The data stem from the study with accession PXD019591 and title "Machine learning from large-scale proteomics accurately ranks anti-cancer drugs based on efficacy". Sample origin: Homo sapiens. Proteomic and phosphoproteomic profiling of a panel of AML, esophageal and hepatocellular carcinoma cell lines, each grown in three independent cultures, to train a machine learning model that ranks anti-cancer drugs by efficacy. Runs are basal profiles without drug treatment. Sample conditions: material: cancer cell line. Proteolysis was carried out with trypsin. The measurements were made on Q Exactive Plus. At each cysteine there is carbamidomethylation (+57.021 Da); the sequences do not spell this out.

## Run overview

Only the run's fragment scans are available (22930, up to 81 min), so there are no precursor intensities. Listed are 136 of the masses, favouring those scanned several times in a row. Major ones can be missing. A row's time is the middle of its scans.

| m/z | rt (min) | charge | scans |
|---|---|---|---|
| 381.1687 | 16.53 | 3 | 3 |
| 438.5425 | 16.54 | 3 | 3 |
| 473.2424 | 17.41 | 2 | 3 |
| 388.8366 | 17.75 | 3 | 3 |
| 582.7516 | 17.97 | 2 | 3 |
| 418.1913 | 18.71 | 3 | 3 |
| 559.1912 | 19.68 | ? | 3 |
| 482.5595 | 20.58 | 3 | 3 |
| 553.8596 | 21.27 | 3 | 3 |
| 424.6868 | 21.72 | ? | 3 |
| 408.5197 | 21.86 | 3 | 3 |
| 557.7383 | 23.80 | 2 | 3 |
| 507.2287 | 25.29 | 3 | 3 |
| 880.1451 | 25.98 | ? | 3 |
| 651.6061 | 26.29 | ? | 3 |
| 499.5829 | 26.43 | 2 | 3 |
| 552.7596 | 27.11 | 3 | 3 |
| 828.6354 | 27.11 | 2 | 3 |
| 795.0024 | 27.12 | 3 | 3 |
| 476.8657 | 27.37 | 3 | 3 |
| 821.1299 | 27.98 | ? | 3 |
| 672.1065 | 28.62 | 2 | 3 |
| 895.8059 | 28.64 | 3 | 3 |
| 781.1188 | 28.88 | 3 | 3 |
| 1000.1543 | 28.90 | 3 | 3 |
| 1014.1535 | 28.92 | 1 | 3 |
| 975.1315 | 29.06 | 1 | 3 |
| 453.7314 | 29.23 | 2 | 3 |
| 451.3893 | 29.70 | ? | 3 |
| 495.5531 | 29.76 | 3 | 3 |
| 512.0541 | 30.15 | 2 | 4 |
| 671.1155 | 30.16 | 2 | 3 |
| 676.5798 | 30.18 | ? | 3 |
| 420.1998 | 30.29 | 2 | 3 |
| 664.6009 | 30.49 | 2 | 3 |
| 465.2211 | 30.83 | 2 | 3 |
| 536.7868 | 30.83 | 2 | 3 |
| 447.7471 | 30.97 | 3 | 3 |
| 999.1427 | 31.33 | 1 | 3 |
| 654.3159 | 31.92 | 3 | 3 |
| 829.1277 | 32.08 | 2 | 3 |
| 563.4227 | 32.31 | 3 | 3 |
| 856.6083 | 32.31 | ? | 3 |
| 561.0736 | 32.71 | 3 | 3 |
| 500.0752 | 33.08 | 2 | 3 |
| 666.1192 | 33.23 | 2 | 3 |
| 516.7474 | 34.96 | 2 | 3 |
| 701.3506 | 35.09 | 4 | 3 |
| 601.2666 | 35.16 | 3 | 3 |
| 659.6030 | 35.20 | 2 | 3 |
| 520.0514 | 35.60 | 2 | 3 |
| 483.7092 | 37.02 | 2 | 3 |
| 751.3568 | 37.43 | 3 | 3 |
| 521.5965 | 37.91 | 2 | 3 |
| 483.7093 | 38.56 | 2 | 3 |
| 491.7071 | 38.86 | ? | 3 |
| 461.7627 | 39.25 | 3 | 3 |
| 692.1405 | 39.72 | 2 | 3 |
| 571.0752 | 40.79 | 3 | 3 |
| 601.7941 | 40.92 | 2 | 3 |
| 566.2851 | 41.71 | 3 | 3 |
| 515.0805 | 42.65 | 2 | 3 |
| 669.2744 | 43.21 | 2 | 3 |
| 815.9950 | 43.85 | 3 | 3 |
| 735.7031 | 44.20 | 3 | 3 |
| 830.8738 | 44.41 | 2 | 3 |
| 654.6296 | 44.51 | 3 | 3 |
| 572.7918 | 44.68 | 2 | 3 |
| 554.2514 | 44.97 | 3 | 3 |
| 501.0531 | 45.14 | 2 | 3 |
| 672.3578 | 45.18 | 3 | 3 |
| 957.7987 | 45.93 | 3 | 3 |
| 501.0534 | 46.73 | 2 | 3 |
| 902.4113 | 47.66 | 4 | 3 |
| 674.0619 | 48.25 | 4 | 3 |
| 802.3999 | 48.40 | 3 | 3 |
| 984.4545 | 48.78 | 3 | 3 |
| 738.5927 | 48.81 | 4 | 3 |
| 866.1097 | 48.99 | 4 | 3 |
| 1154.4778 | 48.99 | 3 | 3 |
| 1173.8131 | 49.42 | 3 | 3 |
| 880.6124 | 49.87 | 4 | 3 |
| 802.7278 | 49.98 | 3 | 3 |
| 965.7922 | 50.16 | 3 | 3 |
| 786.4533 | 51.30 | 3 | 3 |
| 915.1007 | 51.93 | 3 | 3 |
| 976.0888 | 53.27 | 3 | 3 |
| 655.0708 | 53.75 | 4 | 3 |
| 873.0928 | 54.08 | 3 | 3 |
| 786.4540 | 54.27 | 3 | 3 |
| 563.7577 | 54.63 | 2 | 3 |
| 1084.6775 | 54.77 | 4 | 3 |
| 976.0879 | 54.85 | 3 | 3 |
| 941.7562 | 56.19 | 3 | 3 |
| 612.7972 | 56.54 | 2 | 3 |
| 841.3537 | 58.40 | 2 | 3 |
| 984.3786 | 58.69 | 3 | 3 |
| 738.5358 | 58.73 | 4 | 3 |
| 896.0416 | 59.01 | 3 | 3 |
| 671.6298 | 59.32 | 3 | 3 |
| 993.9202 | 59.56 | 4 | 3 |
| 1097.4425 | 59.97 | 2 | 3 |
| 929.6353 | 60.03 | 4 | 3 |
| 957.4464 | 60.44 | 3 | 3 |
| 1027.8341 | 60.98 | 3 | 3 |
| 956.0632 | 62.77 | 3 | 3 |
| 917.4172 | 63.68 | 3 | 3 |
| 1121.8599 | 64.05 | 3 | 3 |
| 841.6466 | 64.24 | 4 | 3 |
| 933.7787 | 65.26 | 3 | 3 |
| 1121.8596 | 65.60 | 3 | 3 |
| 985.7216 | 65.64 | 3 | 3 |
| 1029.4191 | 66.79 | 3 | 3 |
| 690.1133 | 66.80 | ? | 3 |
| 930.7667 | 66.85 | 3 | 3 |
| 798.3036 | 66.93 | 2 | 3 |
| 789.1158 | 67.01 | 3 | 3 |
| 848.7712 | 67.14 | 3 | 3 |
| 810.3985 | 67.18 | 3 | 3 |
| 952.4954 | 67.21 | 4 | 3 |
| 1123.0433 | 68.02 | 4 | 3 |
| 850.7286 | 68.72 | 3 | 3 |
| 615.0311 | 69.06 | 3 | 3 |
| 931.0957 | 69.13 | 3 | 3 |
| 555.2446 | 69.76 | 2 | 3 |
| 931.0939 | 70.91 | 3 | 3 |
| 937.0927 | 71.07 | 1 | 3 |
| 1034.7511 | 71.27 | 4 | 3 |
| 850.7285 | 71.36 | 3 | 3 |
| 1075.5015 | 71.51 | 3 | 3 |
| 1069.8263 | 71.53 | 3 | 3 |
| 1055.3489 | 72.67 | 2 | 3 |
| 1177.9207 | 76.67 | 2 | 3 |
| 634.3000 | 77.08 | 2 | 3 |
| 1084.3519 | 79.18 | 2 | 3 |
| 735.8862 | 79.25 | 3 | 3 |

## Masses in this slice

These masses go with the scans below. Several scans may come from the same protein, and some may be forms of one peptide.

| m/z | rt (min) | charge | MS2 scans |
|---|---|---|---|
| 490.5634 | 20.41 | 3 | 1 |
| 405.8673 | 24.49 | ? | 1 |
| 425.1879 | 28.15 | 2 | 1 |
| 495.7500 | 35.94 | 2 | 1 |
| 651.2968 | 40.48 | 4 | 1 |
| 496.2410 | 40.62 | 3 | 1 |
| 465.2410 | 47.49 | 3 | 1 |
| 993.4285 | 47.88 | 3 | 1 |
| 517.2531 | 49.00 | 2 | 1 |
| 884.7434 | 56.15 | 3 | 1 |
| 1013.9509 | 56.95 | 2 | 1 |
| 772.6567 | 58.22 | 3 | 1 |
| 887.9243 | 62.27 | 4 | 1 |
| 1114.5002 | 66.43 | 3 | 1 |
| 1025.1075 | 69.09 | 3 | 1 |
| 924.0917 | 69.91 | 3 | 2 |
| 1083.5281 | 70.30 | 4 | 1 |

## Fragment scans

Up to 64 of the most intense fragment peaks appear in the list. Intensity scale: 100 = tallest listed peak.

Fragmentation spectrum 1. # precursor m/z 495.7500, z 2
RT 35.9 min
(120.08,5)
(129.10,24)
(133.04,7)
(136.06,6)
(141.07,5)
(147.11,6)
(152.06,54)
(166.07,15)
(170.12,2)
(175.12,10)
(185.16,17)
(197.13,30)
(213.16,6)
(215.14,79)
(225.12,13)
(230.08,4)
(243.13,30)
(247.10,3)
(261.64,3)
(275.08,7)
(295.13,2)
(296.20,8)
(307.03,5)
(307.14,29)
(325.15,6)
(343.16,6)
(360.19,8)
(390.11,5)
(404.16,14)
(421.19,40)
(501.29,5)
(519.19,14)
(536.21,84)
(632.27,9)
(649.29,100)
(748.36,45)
First choice: ELVLDNCK
Confidence: secure, 99%
Source protein: Acidic leucine-rich nuclear phosphoprotein 32 family member B (ANP32B, Q92688)
Labelled peaks:
* 129.10 = y1-H2O
* 133.04 = imm(C(cam))
* 147.11 = y1
* 185.16 = internal LV-CO
* 213.16 = internal LV
* 215.14 = a2
* 225.12 = b2-H2O
* 230.08 = internal DN
* 243.13 = b2
* 275.08 = internal NC
* 307.14 = y2
* 325.15 = y5++
* 343.16 = internal LDN
* 390.11 = internal DNC
* 404.16 = y3-NH3
* 421.19 = y3
* 519.19 = y4-NH3
* 536.21 = y4
* 632.27 = y5-NH3
* 649.29 = y5
* 748.36 = y6

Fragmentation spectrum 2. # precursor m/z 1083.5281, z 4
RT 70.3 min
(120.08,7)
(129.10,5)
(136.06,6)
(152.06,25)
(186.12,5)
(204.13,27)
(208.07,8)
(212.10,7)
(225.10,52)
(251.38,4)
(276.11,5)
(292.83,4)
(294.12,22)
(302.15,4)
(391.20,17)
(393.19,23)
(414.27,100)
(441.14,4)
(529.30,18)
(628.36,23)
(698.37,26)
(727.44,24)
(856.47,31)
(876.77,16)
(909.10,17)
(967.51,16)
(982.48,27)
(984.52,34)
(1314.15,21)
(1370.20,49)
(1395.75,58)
First choice: SHS(+79.97)VGGPLQNIDFTQRPFHGIS(+79.97)TVSLPNSLQEVVDPLGK
Confidence: outside chance, 30%
Other possibilities: SHS(+79.97)VGGPLQNIDFTQRPFHGISTVS(+79.97)LPNSLQEVVDPLGK (outside chance, 15%); SHS(+79.97)VGGPLQNIDFTQRPFHGIST(+79.97)VSLPNSLQEVVDPLGK (outside chance, 15%); SHS(+79.97)VGGPLQNIDFT(+79.97)QRPFHGISTVSLPNSLQEVVDPLGK (outside chance, 10%)
The fragments leave the site open.
Source protein: DENN domain-containing protein 4C (DENND4C, Q5VZ89), if the peptide is right
Labelled peaks for the leading candidate:
* 120.08 = imm(F)
* 129.10 = y1-H2O
* 186.12 = y2-H2O
* 204.13 = y2
* 212.10 = internal PN
* 225.10 = b2
* 294.12 = b3-H3PO4
* 393.19 = b4-H3PO4
* 414.27 = y4
* 529.30 = y5
* 628.36 = y6
* 698.37 = y13++
* 727.44 = y7
* 856.47 = y8
* 967.51 = y9-NH3
* 982.48 = b18-H3PO4++
* 984.52 = y9
* 1395.75 = y13

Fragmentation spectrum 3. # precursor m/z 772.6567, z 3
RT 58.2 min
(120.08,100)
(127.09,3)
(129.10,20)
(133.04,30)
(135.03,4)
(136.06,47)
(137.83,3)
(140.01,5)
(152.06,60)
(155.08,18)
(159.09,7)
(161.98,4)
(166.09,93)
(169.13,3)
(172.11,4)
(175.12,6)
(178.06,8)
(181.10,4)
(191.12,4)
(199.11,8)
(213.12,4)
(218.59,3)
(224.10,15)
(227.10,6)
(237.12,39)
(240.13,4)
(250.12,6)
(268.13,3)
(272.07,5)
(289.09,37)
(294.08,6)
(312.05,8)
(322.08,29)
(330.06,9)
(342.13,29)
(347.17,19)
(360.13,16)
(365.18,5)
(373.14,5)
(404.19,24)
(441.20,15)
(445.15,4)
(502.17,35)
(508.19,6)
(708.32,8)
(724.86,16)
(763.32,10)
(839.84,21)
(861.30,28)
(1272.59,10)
First choice: GPS(+79.97)PTPEDVSMKEENLCQAF
Confidence: probable, 90%
Source protein: G2/mitotic-specific cyclin-B2 (CCNB2, O95067)
Labelled peaks:
* 120.08 = imm(F)
* 127.09 = a2
* 133.04 = imm(C(cam))
* 155.08 = b2
* 166.09 = y1
* 181.10 = internal PT-H2O
* 199.11 = internal PT
* 224.10 = b3-H3PO4
* 227.10 = internal PE
* 237.12 = y2
* 289.09 = internal CQ
* 294.08 = a3
* 322.08 = b3
* 342.13 = internal PED
* 347.17 = y3-H2O
* 360.13 = internal CQA
* 365.18 = y3
* 373.14 = internal EEN
* 441.20 = internal PEDV
* 502.17 = b5-H2O
* 508.19 = y4-NH3
* 839.84 = b15++
* 861.30 = b8

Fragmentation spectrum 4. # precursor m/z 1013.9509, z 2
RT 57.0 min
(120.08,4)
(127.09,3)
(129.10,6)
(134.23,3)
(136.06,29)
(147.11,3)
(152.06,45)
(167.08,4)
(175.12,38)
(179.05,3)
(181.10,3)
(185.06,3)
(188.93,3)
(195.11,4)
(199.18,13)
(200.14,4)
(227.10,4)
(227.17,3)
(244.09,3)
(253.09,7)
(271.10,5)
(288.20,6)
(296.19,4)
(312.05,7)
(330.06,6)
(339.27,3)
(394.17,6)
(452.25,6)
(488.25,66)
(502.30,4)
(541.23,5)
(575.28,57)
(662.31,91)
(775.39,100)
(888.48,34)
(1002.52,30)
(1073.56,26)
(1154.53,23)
First choice: LLS(+79.97)SNEDDANILSSPTDR
Confidence: probable, 90%
Other possibilities: LLSS(+79.97)NEDDANILSSPTDR (outside chance, 5%)
The fragments leave the site open.
Source protein: Mediator of RNA polymerase II transcription subunit 24 (MED24, O75448)
Labelled peaks for the leading candidate:
* 175.12 = y1
* 199.18 = a2
* 227.17 = b2
* 244.09 = internal NE
* 296.19 = b3-H3PO4
* 394.17 = b3
* 488.25 = y4
* 575.28 = y5
* 662.31 = y6
* 775.39 = y7
* 888.48 = y8
* 1002.52 = y9
* 1073.56 = y10
* 1154.53 = b11-H3PO4

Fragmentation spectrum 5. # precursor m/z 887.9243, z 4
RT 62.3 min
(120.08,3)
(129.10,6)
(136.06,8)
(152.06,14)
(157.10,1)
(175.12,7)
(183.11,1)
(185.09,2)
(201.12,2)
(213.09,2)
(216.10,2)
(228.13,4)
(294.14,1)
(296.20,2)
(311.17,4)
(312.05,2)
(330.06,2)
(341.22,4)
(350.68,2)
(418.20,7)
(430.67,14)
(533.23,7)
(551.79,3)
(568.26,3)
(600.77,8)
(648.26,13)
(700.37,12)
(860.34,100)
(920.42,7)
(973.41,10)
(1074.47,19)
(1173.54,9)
First choice: KINSS(+79.97)PNVNTTASGVEDLNIIQVTIPDDDNER
Confidence: favoured, 65%
Other possibilities: KINS(+79.97)SPNVNTTASGVEDLNIIQVTIPDDDNER (outside chance, 20%)
The fragments leave the site open.
Source protein: General transcription factor II-I (GTF2I, P78347)
Labelled peaks for the leading candidate:
* 129.10 = internal GV-CO
* 157.10 = internal GV
* 175.12 = y1
* 183.11 = internal VT-H2O
* 185.09 = internal PD-CO
* 201.12 = internal VT
* 213.09 = internal PD
* 216.10 = internal NT
* 228.13 = internal IN
* 311.17 = internal PNV
* 341.22 = internal LNI
* 418.20 = y3
* 430.67 = y7++
* 533.23 = y4
* 568.26 = b10++
* 648.26 = y5
* 860.34 = y7
* 920.42 = b8
* 973.41 = y8
* 1074.47 = y9
* 1173.54 = y10

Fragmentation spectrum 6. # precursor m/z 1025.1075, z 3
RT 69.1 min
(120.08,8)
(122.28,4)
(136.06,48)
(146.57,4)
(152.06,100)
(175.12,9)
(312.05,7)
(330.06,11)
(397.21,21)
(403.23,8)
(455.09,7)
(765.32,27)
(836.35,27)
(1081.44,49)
First choice: HTSS(+79.97)TDGTITSSDPGLEILNMASCDLDR
Confidence: outside chance, 10%
Other possibilities: HTS(+79.97)STDGTITSSDPGLEILNMASCDLDR (outside chance, 10%); HTSSTDGTITSS(+79.97)DPGLEILNMASCDLDR (outside chance, 5%); HTSSTDGTITS(+79.97)SDPGLEILNMASCDLDR (outside chance, 5%)
The fragments leave the site open.
Source protein: Inositol 1,4,5-triphosphate receptor associated 2 (IRAG2, Q12912), if the peptide is right
Labelled peaks for the leading candidate:
* 175.12 = y1
* 397.21 = internal PGLE
* 403.23 = y3
* 765.32 = y6
* 836.35 = y7

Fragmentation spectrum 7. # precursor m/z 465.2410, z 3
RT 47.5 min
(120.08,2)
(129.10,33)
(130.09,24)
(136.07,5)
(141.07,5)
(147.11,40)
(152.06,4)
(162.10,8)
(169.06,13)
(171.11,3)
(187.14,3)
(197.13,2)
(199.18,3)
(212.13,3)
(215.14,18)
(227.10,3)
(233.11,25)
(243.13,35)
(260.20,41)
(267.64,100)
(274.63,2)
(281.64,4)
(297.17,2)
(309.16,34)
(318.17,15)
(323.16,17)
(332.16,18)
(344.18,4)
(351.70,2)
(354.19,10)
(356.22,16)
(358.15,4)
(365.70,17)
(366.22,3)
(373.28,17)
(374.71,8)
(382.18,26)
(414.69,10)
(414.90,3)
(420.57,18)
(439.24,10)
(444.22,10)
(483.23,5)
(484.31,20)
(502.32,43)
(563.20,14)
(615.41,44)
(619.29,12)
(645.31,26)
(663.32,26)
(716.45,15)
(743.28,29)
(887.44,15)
First choice: EGGRT(+79.97)PTLEILK
Confidence: secure, 99%
Source protein: Tyrosine-protein kinase Fes/Fps (FES, P07332)
Labelled peaks:
* 129.10 = y1-H2O
* 130.09 = y1-NH3
* 147.11 = y1
* 169.06 = b2-H2O
* 187.14 = y3++
* 260.20 = y2
* 344.18 = internal TLE
* 356.22 = internal LEI
* 373.28 = y3
* 382.18 = b4-H2O
* 483.23 = b5-H3PO4
* 484.31 = y4-H2O
* 502.32 = y4
* 563.20 = b5-H2O
* 615.41 = y5
* 716.45 = y6

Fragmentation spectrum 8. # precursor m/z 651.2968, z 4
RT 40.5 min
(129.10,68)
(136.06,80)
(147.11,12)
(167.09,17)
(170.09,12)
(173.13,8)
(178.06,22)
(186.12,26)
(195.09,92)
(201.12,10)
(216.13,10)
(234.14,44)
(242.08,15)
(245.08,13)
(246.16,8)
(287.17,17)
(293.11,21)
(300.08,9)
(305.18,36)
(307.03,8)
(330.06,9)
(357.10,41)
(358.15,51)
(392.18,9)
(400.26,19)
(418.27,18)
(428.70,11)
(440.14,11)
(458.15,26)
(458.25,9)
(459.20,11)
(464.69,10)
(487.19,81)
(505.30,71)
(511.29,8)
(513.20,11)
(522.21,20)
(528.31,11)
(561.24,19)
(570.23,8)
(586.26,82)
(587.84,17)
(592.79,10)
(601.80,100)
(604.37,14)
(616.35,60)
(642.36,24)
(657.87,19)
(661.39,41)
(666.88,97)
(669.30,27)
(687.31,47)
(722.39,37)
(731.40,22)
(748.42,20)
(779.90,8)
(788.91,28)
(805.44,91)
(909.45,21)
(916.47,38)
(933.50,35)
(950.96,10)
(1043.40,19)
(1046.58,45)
First choice: GHYEVTGS(+79.97)DDETGKLQGSGVSLASK
Confidence: secure, 98%
Source protein: Neuroblast differentiation-associated protein AHNAK (AHNAK, Q09666)
Labelled peaks:
* 129.10 = y1-H2O
* 147.11 = y1
* 167.09 = a2
* 186.12 = internal GK
* 195.09 = b2
* 201.12 = y4-NH3++
* 216.13 = y2-H2O
* 234.14 = y2
* 245.08 = internal DE
* 287.17 = y3-H2O
* 293.11 = internal YE
* 305.18 = y3
* 358.15 = b3
* 392.18 = internal YEV
* 400.26 = y4-H2O
* 418.27 = y4
* 458.25 = y10-H2O++
* 459.20 = a4
* 464.69 = b9-H3PO4++
* 487.19 = b4
* 505.30 = y5
* 522.21 = b10-H3PO4++
* 586.26 = b5
* 587.84 = y12++
* 604.37 = y6
* 616.35 = y13++
* 657.87 = y14-H2O++
* 661.39 = y7
* 666.88 = y14++
* 669.30 = b6-H2O
* 687.31 = b6
* 722.39 = y15-H2O++
* 731.40 = y15++
* 748.42 = y8
* 779.90 = y16-H2O++
* 788.91 = y16++
* 805.44 = y9
* 909.45 = y19-H3PO4++
* 916.47 = y10-NH3
* 933.50 = y10
* 1043.40 = b10-H3PO4
* 1046.58 = y11

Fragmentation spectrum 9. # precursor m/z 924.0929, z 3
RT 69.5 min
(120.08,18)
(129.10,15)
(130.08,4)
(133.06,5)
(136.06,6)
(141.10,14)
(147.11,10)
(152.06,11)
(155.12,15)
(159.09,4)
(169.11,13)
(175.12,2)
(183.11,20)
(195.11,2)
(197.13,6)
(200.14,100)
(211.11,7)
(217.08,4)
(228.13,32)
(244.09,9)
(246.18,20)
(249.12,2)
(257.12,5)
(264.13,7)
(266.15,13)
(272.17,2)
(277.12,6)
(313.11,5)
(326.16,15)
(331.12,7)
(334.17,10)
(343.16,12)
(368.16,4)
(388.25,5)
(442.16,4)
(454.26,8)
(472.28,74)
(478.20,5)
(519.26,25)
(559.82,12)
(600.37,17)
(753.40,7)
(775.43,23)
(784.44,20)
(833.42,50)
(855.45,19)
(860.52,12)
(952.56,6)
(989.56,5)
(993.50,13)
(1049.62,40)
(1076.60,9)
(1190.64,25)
First choice: NIDQSEFEGFS(+79.97)FVNSEFLKPEVK
Confidence: secure, 99%
Source protein: Isoform Beta-II of Protein kinase C beta type (PRKCB, P05771-2)
Labelled peaks:
* 120.08 = imm(F)
* 129.10 = y1-H2O
* 130.08 = y1-NH3
* 147.11 = y1
* 200.14 = a2
* 211.11 = b2-NH3
* 217.08 = internal SE
* 228.13 = b2
* 244.09 = internal DQ
* 246.18 = y2
* 249.12 = internal EF-CO
* 277.12 = internal EF
* 313.11 = internal DQS-H2O
* 331.12 = internal DQS
* 343.16 = b3
* 454.26 = y4-H2O
* 472.28 = y4
* 478.20 = internal NSEF
* 600.37 = y5
* 753.40 = y13-H3PO4++
* 855.45 = y15-H3PO4++
* 860.52 = y7
* 989.56 = y8
* 993.50 = y17-H3PO4++
* 1076.60 = y9
* 1190.64 = y10

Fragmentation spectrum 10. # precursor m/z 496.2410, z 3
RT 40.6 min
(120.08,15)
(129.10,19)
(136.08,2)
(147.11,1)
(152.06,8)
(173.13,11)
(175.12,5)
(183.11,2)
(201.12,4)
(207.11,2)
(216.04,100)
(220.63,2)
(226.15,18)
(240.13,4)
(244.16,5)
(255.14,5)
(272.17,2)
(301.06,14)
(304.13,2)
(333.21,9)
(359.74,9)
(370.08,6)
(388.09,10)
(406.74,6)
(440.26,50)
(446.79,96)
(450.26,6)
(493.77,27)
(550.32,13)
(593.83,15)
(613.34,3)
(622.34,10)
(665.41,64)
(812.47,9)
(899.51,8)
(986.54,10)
First choice: Y(+79.97)GSLSSFPKPAPR
Confidence: secure, 99%
Source protein: Phosphatidylinositol 3,4,5-trisphosphate 5-phosphatase 1 (INPP5D, Q92835)
Labelled peaks:
* 120.08 = imm(F)
* 136.08 = imm(Y)
* 173.13 = internal SL-CO
* 175.12 = y1
* 183.11 = internal SL-H2O
* 201.12 = internal SL
* 216.04 = a1
* 220.63 = y4++
* 226.15 = internal PK
* 255.14 = y2-NH3
* 272.17 = y2
* 301.06 = b2
* 333.21 = y6++
* 370.08 = b3-H2O
* 388.09 = b3
* 406.74 = y7++
* 440.26 = y4
* 450.26 = y8++
* 493.77 = y9++
* 550.32 = y10++
* 593.83 = y11++
* 613.34 = y12-H2O++
* 622.34 = y12++
* 665.41 = y6
* 812.47 = y7
* 899.51 = y8
* 986.54 = y9

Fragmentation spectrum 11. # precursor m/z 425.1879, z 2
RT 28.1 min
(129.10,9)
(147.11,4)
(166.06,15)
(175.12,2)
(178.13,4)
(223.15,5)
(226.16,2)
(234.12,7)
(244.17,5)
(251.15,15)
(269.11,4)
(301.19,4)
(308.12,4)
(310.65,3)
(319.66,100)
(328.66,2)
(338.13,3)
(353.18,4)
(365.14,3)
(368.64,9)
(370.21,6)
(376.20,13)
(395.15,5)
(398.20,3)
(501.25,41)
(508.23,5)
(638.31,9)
First choice: IHMS(+79.97)GPK
Confidence: secure, 99%
Source protein: Neuroblast differentiation-associated protein AHNAK (AHNAK, Q09666)
Labelled peaks:
* 129.10 = y1-H2O
* 147.11 = y1
* 223.15 = a2
* 226.16 = y2-H2O
* 244.17 = y2
* 251.15 = b2
* 269.11 = internal HM
* 301.19 = y3
* 319.66 = y6-H3PO4++
* 368.64 = y6++
* 370.21 = y4-H3PO4
* 376.20 = parent-H3PO4++
* 501.25 = y5-H3PO4
* 508.23 = b5-H3PO4
* 638.31 = y6-H3PO4

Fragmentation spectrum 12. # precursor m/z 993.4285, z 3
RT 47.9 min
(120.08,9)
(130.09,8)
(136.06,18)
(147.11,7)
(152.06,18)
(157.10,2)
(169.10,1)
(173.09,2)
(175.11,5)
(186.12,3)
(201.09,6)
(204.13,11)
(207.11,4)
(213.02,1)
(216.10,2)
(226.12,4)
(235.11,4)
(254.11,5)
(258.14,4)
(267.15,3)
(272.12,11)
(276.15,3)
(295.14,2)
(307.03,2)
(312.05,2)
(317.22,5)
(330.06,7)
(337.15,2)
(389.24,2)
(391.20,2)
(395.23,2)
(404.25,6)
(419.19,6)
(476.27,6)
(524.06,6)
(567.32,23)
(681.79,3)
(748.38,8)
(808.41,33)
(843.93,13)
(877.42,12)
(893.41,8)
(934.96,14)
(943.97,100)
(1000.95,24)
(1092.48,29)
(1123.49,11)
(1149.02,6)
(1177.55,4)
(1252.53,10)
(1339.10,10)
First choice: TTSFFLNS(+79.97)PEKEHQEMDEGSQSLEK
Confidence: probable, 90%
Source protein: Protein ELYS (AHCTF1, Q8WYP5)
Labelled peaks:
* 120.08 = imm(F)
* 130.09 = y1-NH3
* 147.11 = y1
* 258.14 = y2-H2O
* 272.12 = b3-H2O
* 276.15 = y2
* 389.24 = y3
* 419.19 = b4-H2O
* 476.27 = y4
* 681.79 = y12-H2O++
* 748.38 = y7
* 877.42 = y8
* 1000.95 = y17++
* 1092.48 = y19-H3PO4++
* 1123.49 = y10
* 1149.02 = y20-H3PO4++
* 1252.53 = y11

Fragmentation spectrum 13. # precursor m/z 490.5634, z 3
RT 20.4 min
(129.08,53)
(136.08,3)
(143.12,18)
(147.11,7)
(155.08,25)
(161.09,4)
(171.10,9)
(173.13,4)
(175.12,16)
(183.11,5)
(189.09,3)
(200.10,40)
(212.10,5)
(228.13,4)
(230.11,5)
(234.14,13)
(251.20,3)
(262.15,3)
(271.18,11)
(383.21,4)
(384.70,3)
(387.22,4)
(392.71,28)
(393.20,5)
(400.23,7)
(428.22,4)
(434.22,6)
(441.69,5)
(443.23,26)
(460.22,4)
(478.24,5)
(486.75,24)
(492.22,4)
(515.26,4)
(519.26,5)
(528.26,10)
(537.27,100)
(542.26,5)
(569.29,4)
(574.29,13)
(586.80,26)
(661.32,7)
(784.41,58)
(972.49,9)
First choice: AGAVTSTPNRNS(+79.97)SK
Confidence: probable, 85%
Other possibilities: AGAVTSTPNRNSS(+79.97)K (outside chance, 10%)
The fragments leave the site open.
Source protein: Protein phosphatase 1H (PPM1H, Q9ULR3)
Labelled peaks for the leading candidate:
* 147.11 = y1
* 161.09 = internal TS-CO
* 189.09 = internal TS
* 200.10 = b3
* 212.10 = internal PN
* 228.13 = internal GAV
* 234.14 = y2
* 392.71 = y7-H3PO4++
* 441.69 = y7++
* 443.23 = y8-H3PO4++
* 486.75 = y9-H3PO4++
* 492.22 = y8++
* 537.27 = y10-H3PO4++
* 586.80 = y11-H3PO4++
* 784.41 = y7-H3PO4
* 972.49 = y9-H3PO4

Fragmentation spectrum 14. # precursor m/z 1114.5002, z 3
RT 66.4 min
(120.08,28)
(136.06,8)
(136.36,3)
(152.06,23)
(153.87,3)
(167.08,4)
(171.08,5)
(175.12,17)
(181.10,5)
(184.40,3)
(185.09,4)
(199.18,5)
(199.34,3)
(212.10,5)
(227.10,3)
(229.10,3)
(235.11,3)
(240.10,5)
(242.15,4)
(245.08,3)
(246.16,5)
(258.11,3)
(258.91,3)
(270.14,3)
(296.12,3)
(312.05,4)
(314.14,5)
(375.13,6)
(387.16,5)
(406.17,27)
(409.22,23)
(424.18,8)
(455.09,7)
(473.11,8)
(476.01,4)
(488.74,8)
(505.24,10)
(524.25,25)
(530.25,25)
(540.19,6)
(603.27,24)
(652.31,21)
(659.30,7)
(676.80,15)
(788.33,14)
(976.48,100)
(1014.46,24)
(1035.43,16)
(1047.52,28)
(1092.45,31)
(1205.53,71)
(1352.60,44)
First choice: (-17.03)-QNPTVGSHCAGLFSTSVLGGS(+79.97)SSAPNLQDYAR
Confidence: outside chance, 25%
Other possibilities: (-17.03)-QNPTVGSHCAGLFSTSVLGGSS(+79.97)SAPNLQDYAR (outside chance, 25%); (-17.03)-QNPTVGSHCAGLFSTSVLGGSSS(+79.97)APNLQDYAR (outside chance, 20%); (-17.03)-QNPTVGSHCAGLFSTS(+79.97)VLGGSSSAPNLQDYAR (outside chance, 10%)
The fragments leave the site open.
Source protein: Inositol hexakisphosphate and diphosphoinositol-pentakisphosphate kinase 2 (PPIP5K2, O43314), if the peptide is right
Labelled peaks for the leading candidate:
* 120.08 = imm(F)
* 175.12 = y1
* 212.10 = internal NP
* 235.11 = internal FS
* 242.15 = internal LQ
* 246.16 = y2
* 406.17 = b4-H2O
* 409.22 = y3
* 424.18 = b4
* 488.74 = y8++
* 505.24 = b5-H2O
* 524.25 = y4
* 603.27 = b12++
* 652.31 = y5
* 676.80 = b13++
* 976.48 = y8
* 1035.43 = b10
* 1047.52 = y9
* 1092.45 = b11
* 1205.53 = b12
* 1352.60 = b13

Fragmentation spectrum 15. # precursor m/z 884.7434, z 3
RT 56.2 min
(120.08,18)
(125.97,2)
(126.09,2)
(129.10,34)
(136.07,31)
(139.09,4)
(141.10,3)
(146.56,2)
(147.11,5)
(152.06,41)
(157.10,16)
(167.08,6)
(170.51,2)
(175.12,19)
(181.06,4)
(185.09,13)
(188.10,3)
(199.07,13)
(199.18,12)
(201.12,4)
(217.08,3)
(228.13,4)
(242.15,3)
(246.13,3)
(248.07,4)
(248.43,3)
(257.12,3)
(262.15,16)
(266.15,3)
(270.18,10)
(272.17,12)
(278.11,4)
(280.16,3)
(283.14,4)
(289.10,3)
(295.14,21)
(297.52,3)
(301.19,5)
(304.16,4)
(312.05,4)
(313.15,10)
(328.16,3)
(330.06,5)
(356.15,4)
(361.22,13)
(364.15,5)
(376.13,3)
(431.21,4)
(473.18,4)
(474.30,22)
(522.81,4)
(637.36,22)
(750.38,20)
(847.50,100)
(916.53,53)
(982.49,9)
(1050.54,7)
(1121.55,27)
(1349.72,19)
First choice: PSQCSEFIQQSSMKS(+79.97)PLYLVSR
Confidence: secure, 99%
Source protein: Protein ELYS (AHCTF1, Q8WYP5)
Labelled peaks:
* 120.08 = imm(F)
* 157.10 = a2
* 167.08 = b2-H2O
* 175.12 = y1
* 185.09 = b2
* 199.07 = internal SE-H2O
* 217.08 = internal SE
* 242.15 = internal IQ
* 257.12 = internal QQ
* 262.15 = y2
* 289.10 = internal QC
* 295.14 = b3-H2O
* 313.15 = b3
* 361.22 = y3
* 364.15 = internal SEF
* 376.13 = internal SQC
* 473.18 = b4
* 474.30 = y4
* 522.81 = y9-H3PO4++
* 637.36 = y5
* 847.50 = y7
* 916.53 = y8-H3PO4
* 982.49 = y16++
* 1121.55 = y19-H3PO4++
* 1349.72 = y12-H3PO4

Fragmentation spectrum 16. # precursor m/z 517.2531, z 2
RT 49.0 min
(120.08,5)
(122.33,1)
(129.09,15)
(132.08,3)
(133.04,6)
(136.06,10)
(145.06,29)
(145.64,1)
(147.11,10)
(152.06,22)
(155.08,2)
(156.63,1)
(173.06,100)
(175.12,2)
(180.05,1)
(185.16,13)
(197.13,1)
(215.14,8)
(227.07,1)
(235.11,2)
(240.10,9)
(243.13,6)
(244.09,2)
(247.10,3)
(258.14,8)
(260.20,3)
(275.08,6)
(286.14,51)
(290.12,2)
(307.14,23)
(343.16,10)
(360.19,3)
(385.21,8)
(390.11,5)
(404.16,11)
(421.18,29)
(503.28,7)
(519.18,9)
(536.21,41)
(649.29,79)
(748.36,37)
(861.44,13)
Against scan 1, this peptide measures about 43.01 Da heavier. The peaks in common include scan 1's y1, y2, y3, y4, y5 and y6. Shifted by that mass: scan 1's b2 to 286.14.
First choice: (+43.01)-ELVLDNCK
Confidence: probable, 90%
Source protein: Acidic leucine-rich nuclear phosphoprotein 32 family member B (ANP32B, Q92688)
Labelled peaks:
* 133.04 = imm(C(cam))
* 145.06 = a1
* 147.11 = y1
* 173.06 = b1
* 258.14 = a2
* 275.08 = internal NC
* 286.14 = b2
* 290.12 = y2-NH3
* 307.14 = y2
* 343.16 = internal LDN
* 385.21 = b3
* 390.11 = internal DNC
* 404.16 = y3-NH3
* 421.18 = y3
* 519.18 = y4-NH3
* 536.21 = y4
* 649.29 = y5
* 748.36 = y6
* 861.44 = y7

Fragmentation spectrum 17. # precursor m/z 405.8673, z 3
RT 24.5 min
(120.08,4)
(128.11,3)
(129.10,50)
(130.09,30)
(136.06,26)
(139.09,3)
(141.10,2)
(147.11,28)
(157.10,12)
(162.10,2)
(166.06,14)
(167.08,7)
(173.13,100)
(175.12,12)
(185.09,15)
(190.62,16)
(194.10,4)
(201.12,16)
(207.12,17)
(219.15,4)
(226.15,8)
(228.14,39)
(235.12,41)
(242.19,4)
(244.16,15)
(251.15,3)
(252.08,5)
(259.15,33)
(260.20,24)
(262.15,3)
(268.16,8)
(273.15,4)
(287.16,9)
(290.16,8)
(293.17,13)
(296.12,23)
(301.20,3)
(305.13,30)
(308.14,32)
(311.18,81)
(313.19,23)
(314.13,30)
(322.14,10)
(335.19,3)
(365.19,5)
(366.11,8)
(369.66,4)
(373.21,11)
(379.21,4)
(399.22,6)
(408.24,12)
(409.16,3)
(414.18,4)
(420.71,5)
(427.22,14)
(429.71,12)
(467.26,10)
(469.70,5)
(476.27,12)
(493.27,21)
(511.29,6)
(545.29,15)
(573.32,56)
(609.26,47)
First choice: RAT(+79.97)PHPSELK
Confidence: secure, 99%
Source protein: Protein scribble homolog (SCRIB, Q14160)
Labelled peaks:
* 129.10 = y1-H2O
* 130.09 = y1-NH3
* 147.11 = y1
* 228.14 = b2
* 242.19 = y2-H2O
* 260.20 = y2
* 273.15 = b5-H3PO4++
* 287.16 = y5++
* 296.12 = internal PSE-H2O
* 311.18 = b3-H3PO4
* 314.13 = internal PSE
* 322.14 = b5++
* 373.21 = parent-H3PO4+++
* 408.24 = b4-H3PO4
* 409.16 = b3
* 414.18 = b7++
* 427.22 = internal PSEL
* 429.71 = b8-H3PO4++
* 469.70 = b8-H2O++
* 476.27 = y4
* 545.29 = b5-H3PO4
* 573.32 = y5

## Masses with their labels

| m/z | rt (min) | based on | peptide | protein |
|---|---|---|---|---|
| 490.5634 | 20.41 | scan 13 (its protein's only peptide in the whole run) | AGAVTSTPNRNS(+79.97)SK (site uncertain) | PPM1H (rests on one peptide) |
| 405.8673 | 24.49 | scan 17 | RAT(+79.97)PHPSELK | SCRIB |
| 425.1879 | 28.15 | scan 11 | IHMS(+79.97)GPK | AHNAK |
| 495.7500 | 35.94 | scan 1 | ELVLDNCK | ANP32B |
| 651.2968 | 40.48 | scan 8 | GHYEVTGS(+79.97)DDETGKLQGSGVSLASK | AHNAK |
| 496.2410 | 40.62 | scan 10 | Y(+79.97)GSLSSFPKPAPR | INPP5D |
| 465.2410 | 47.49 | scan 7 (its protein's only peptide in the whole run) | EGGRT(+79.97)PTLEILK | FES (rests on one peptide) |
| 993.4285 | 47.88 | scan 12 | TTSFFLNS(+79.97)PEKEHQEMDEGSQSLEK | AHCTF1 |
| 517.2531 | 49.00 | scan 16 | (+43.01)-ELVLDNCK | ANP32B |
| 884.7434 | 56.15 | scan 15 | PSQCSEFIQQSSMKS(+79.97)PLYLVSR | AHCTF1 |
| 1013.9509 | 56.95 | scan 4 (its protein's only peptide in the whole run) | LLS(+79.97)SNEDDANILSSPTDR (site uncertain) | MED24 (rests on one peptide) |
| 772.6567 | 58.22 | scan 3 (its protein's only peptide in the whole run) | GPS(+79.97)PTPEDVSMKEENLCQAF | CCNB2 (rests on one peptide) |
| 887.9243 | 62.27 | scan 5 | KINSS(+79.97)PNVNTTASGVEDLNIIQVTIPDDDNER (site uncertain) | GTF2I |
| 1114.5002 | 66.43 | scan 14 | (-17.03)-QNPTVGSHCAGLFSTSVLGGS(+79.97)SSAPNLQDYAR (only a guess) | PPIP5K2, if the peptide is right |
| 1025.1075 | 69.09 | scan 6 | HTSS(+79.97)TDGTITSSDPGLEILNMASCDLDR (only a guess) | IRAG2, if the peptide is right |
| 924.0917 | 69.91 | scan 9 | NIDQSEFEGFS(+79.97)FVNSEFLKPEVK | PRKCB |
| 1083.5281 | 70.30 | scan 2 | SHS(+79.97)VGGPLQNIDFTQRPFHGIS(+79.97)TVSLPNSLQEVVDPLGK (only a guess) | DENND4C, if the peptide is right |

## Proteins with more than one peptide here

- Scans 8 and 11: 2 peptides of Neuroblast differentiation-associated protein AHNAK (AHNAK, Q09666). These scans cover residues 5028-5034 and 5834-5858 of its 5890 residues.
- Scans 12 and 15: 2 peptides of Protein ELYS (AHCTF1, Q8WYP5). These scans cover residues 1128-1149 and 1276-1300 of its 2266 residues.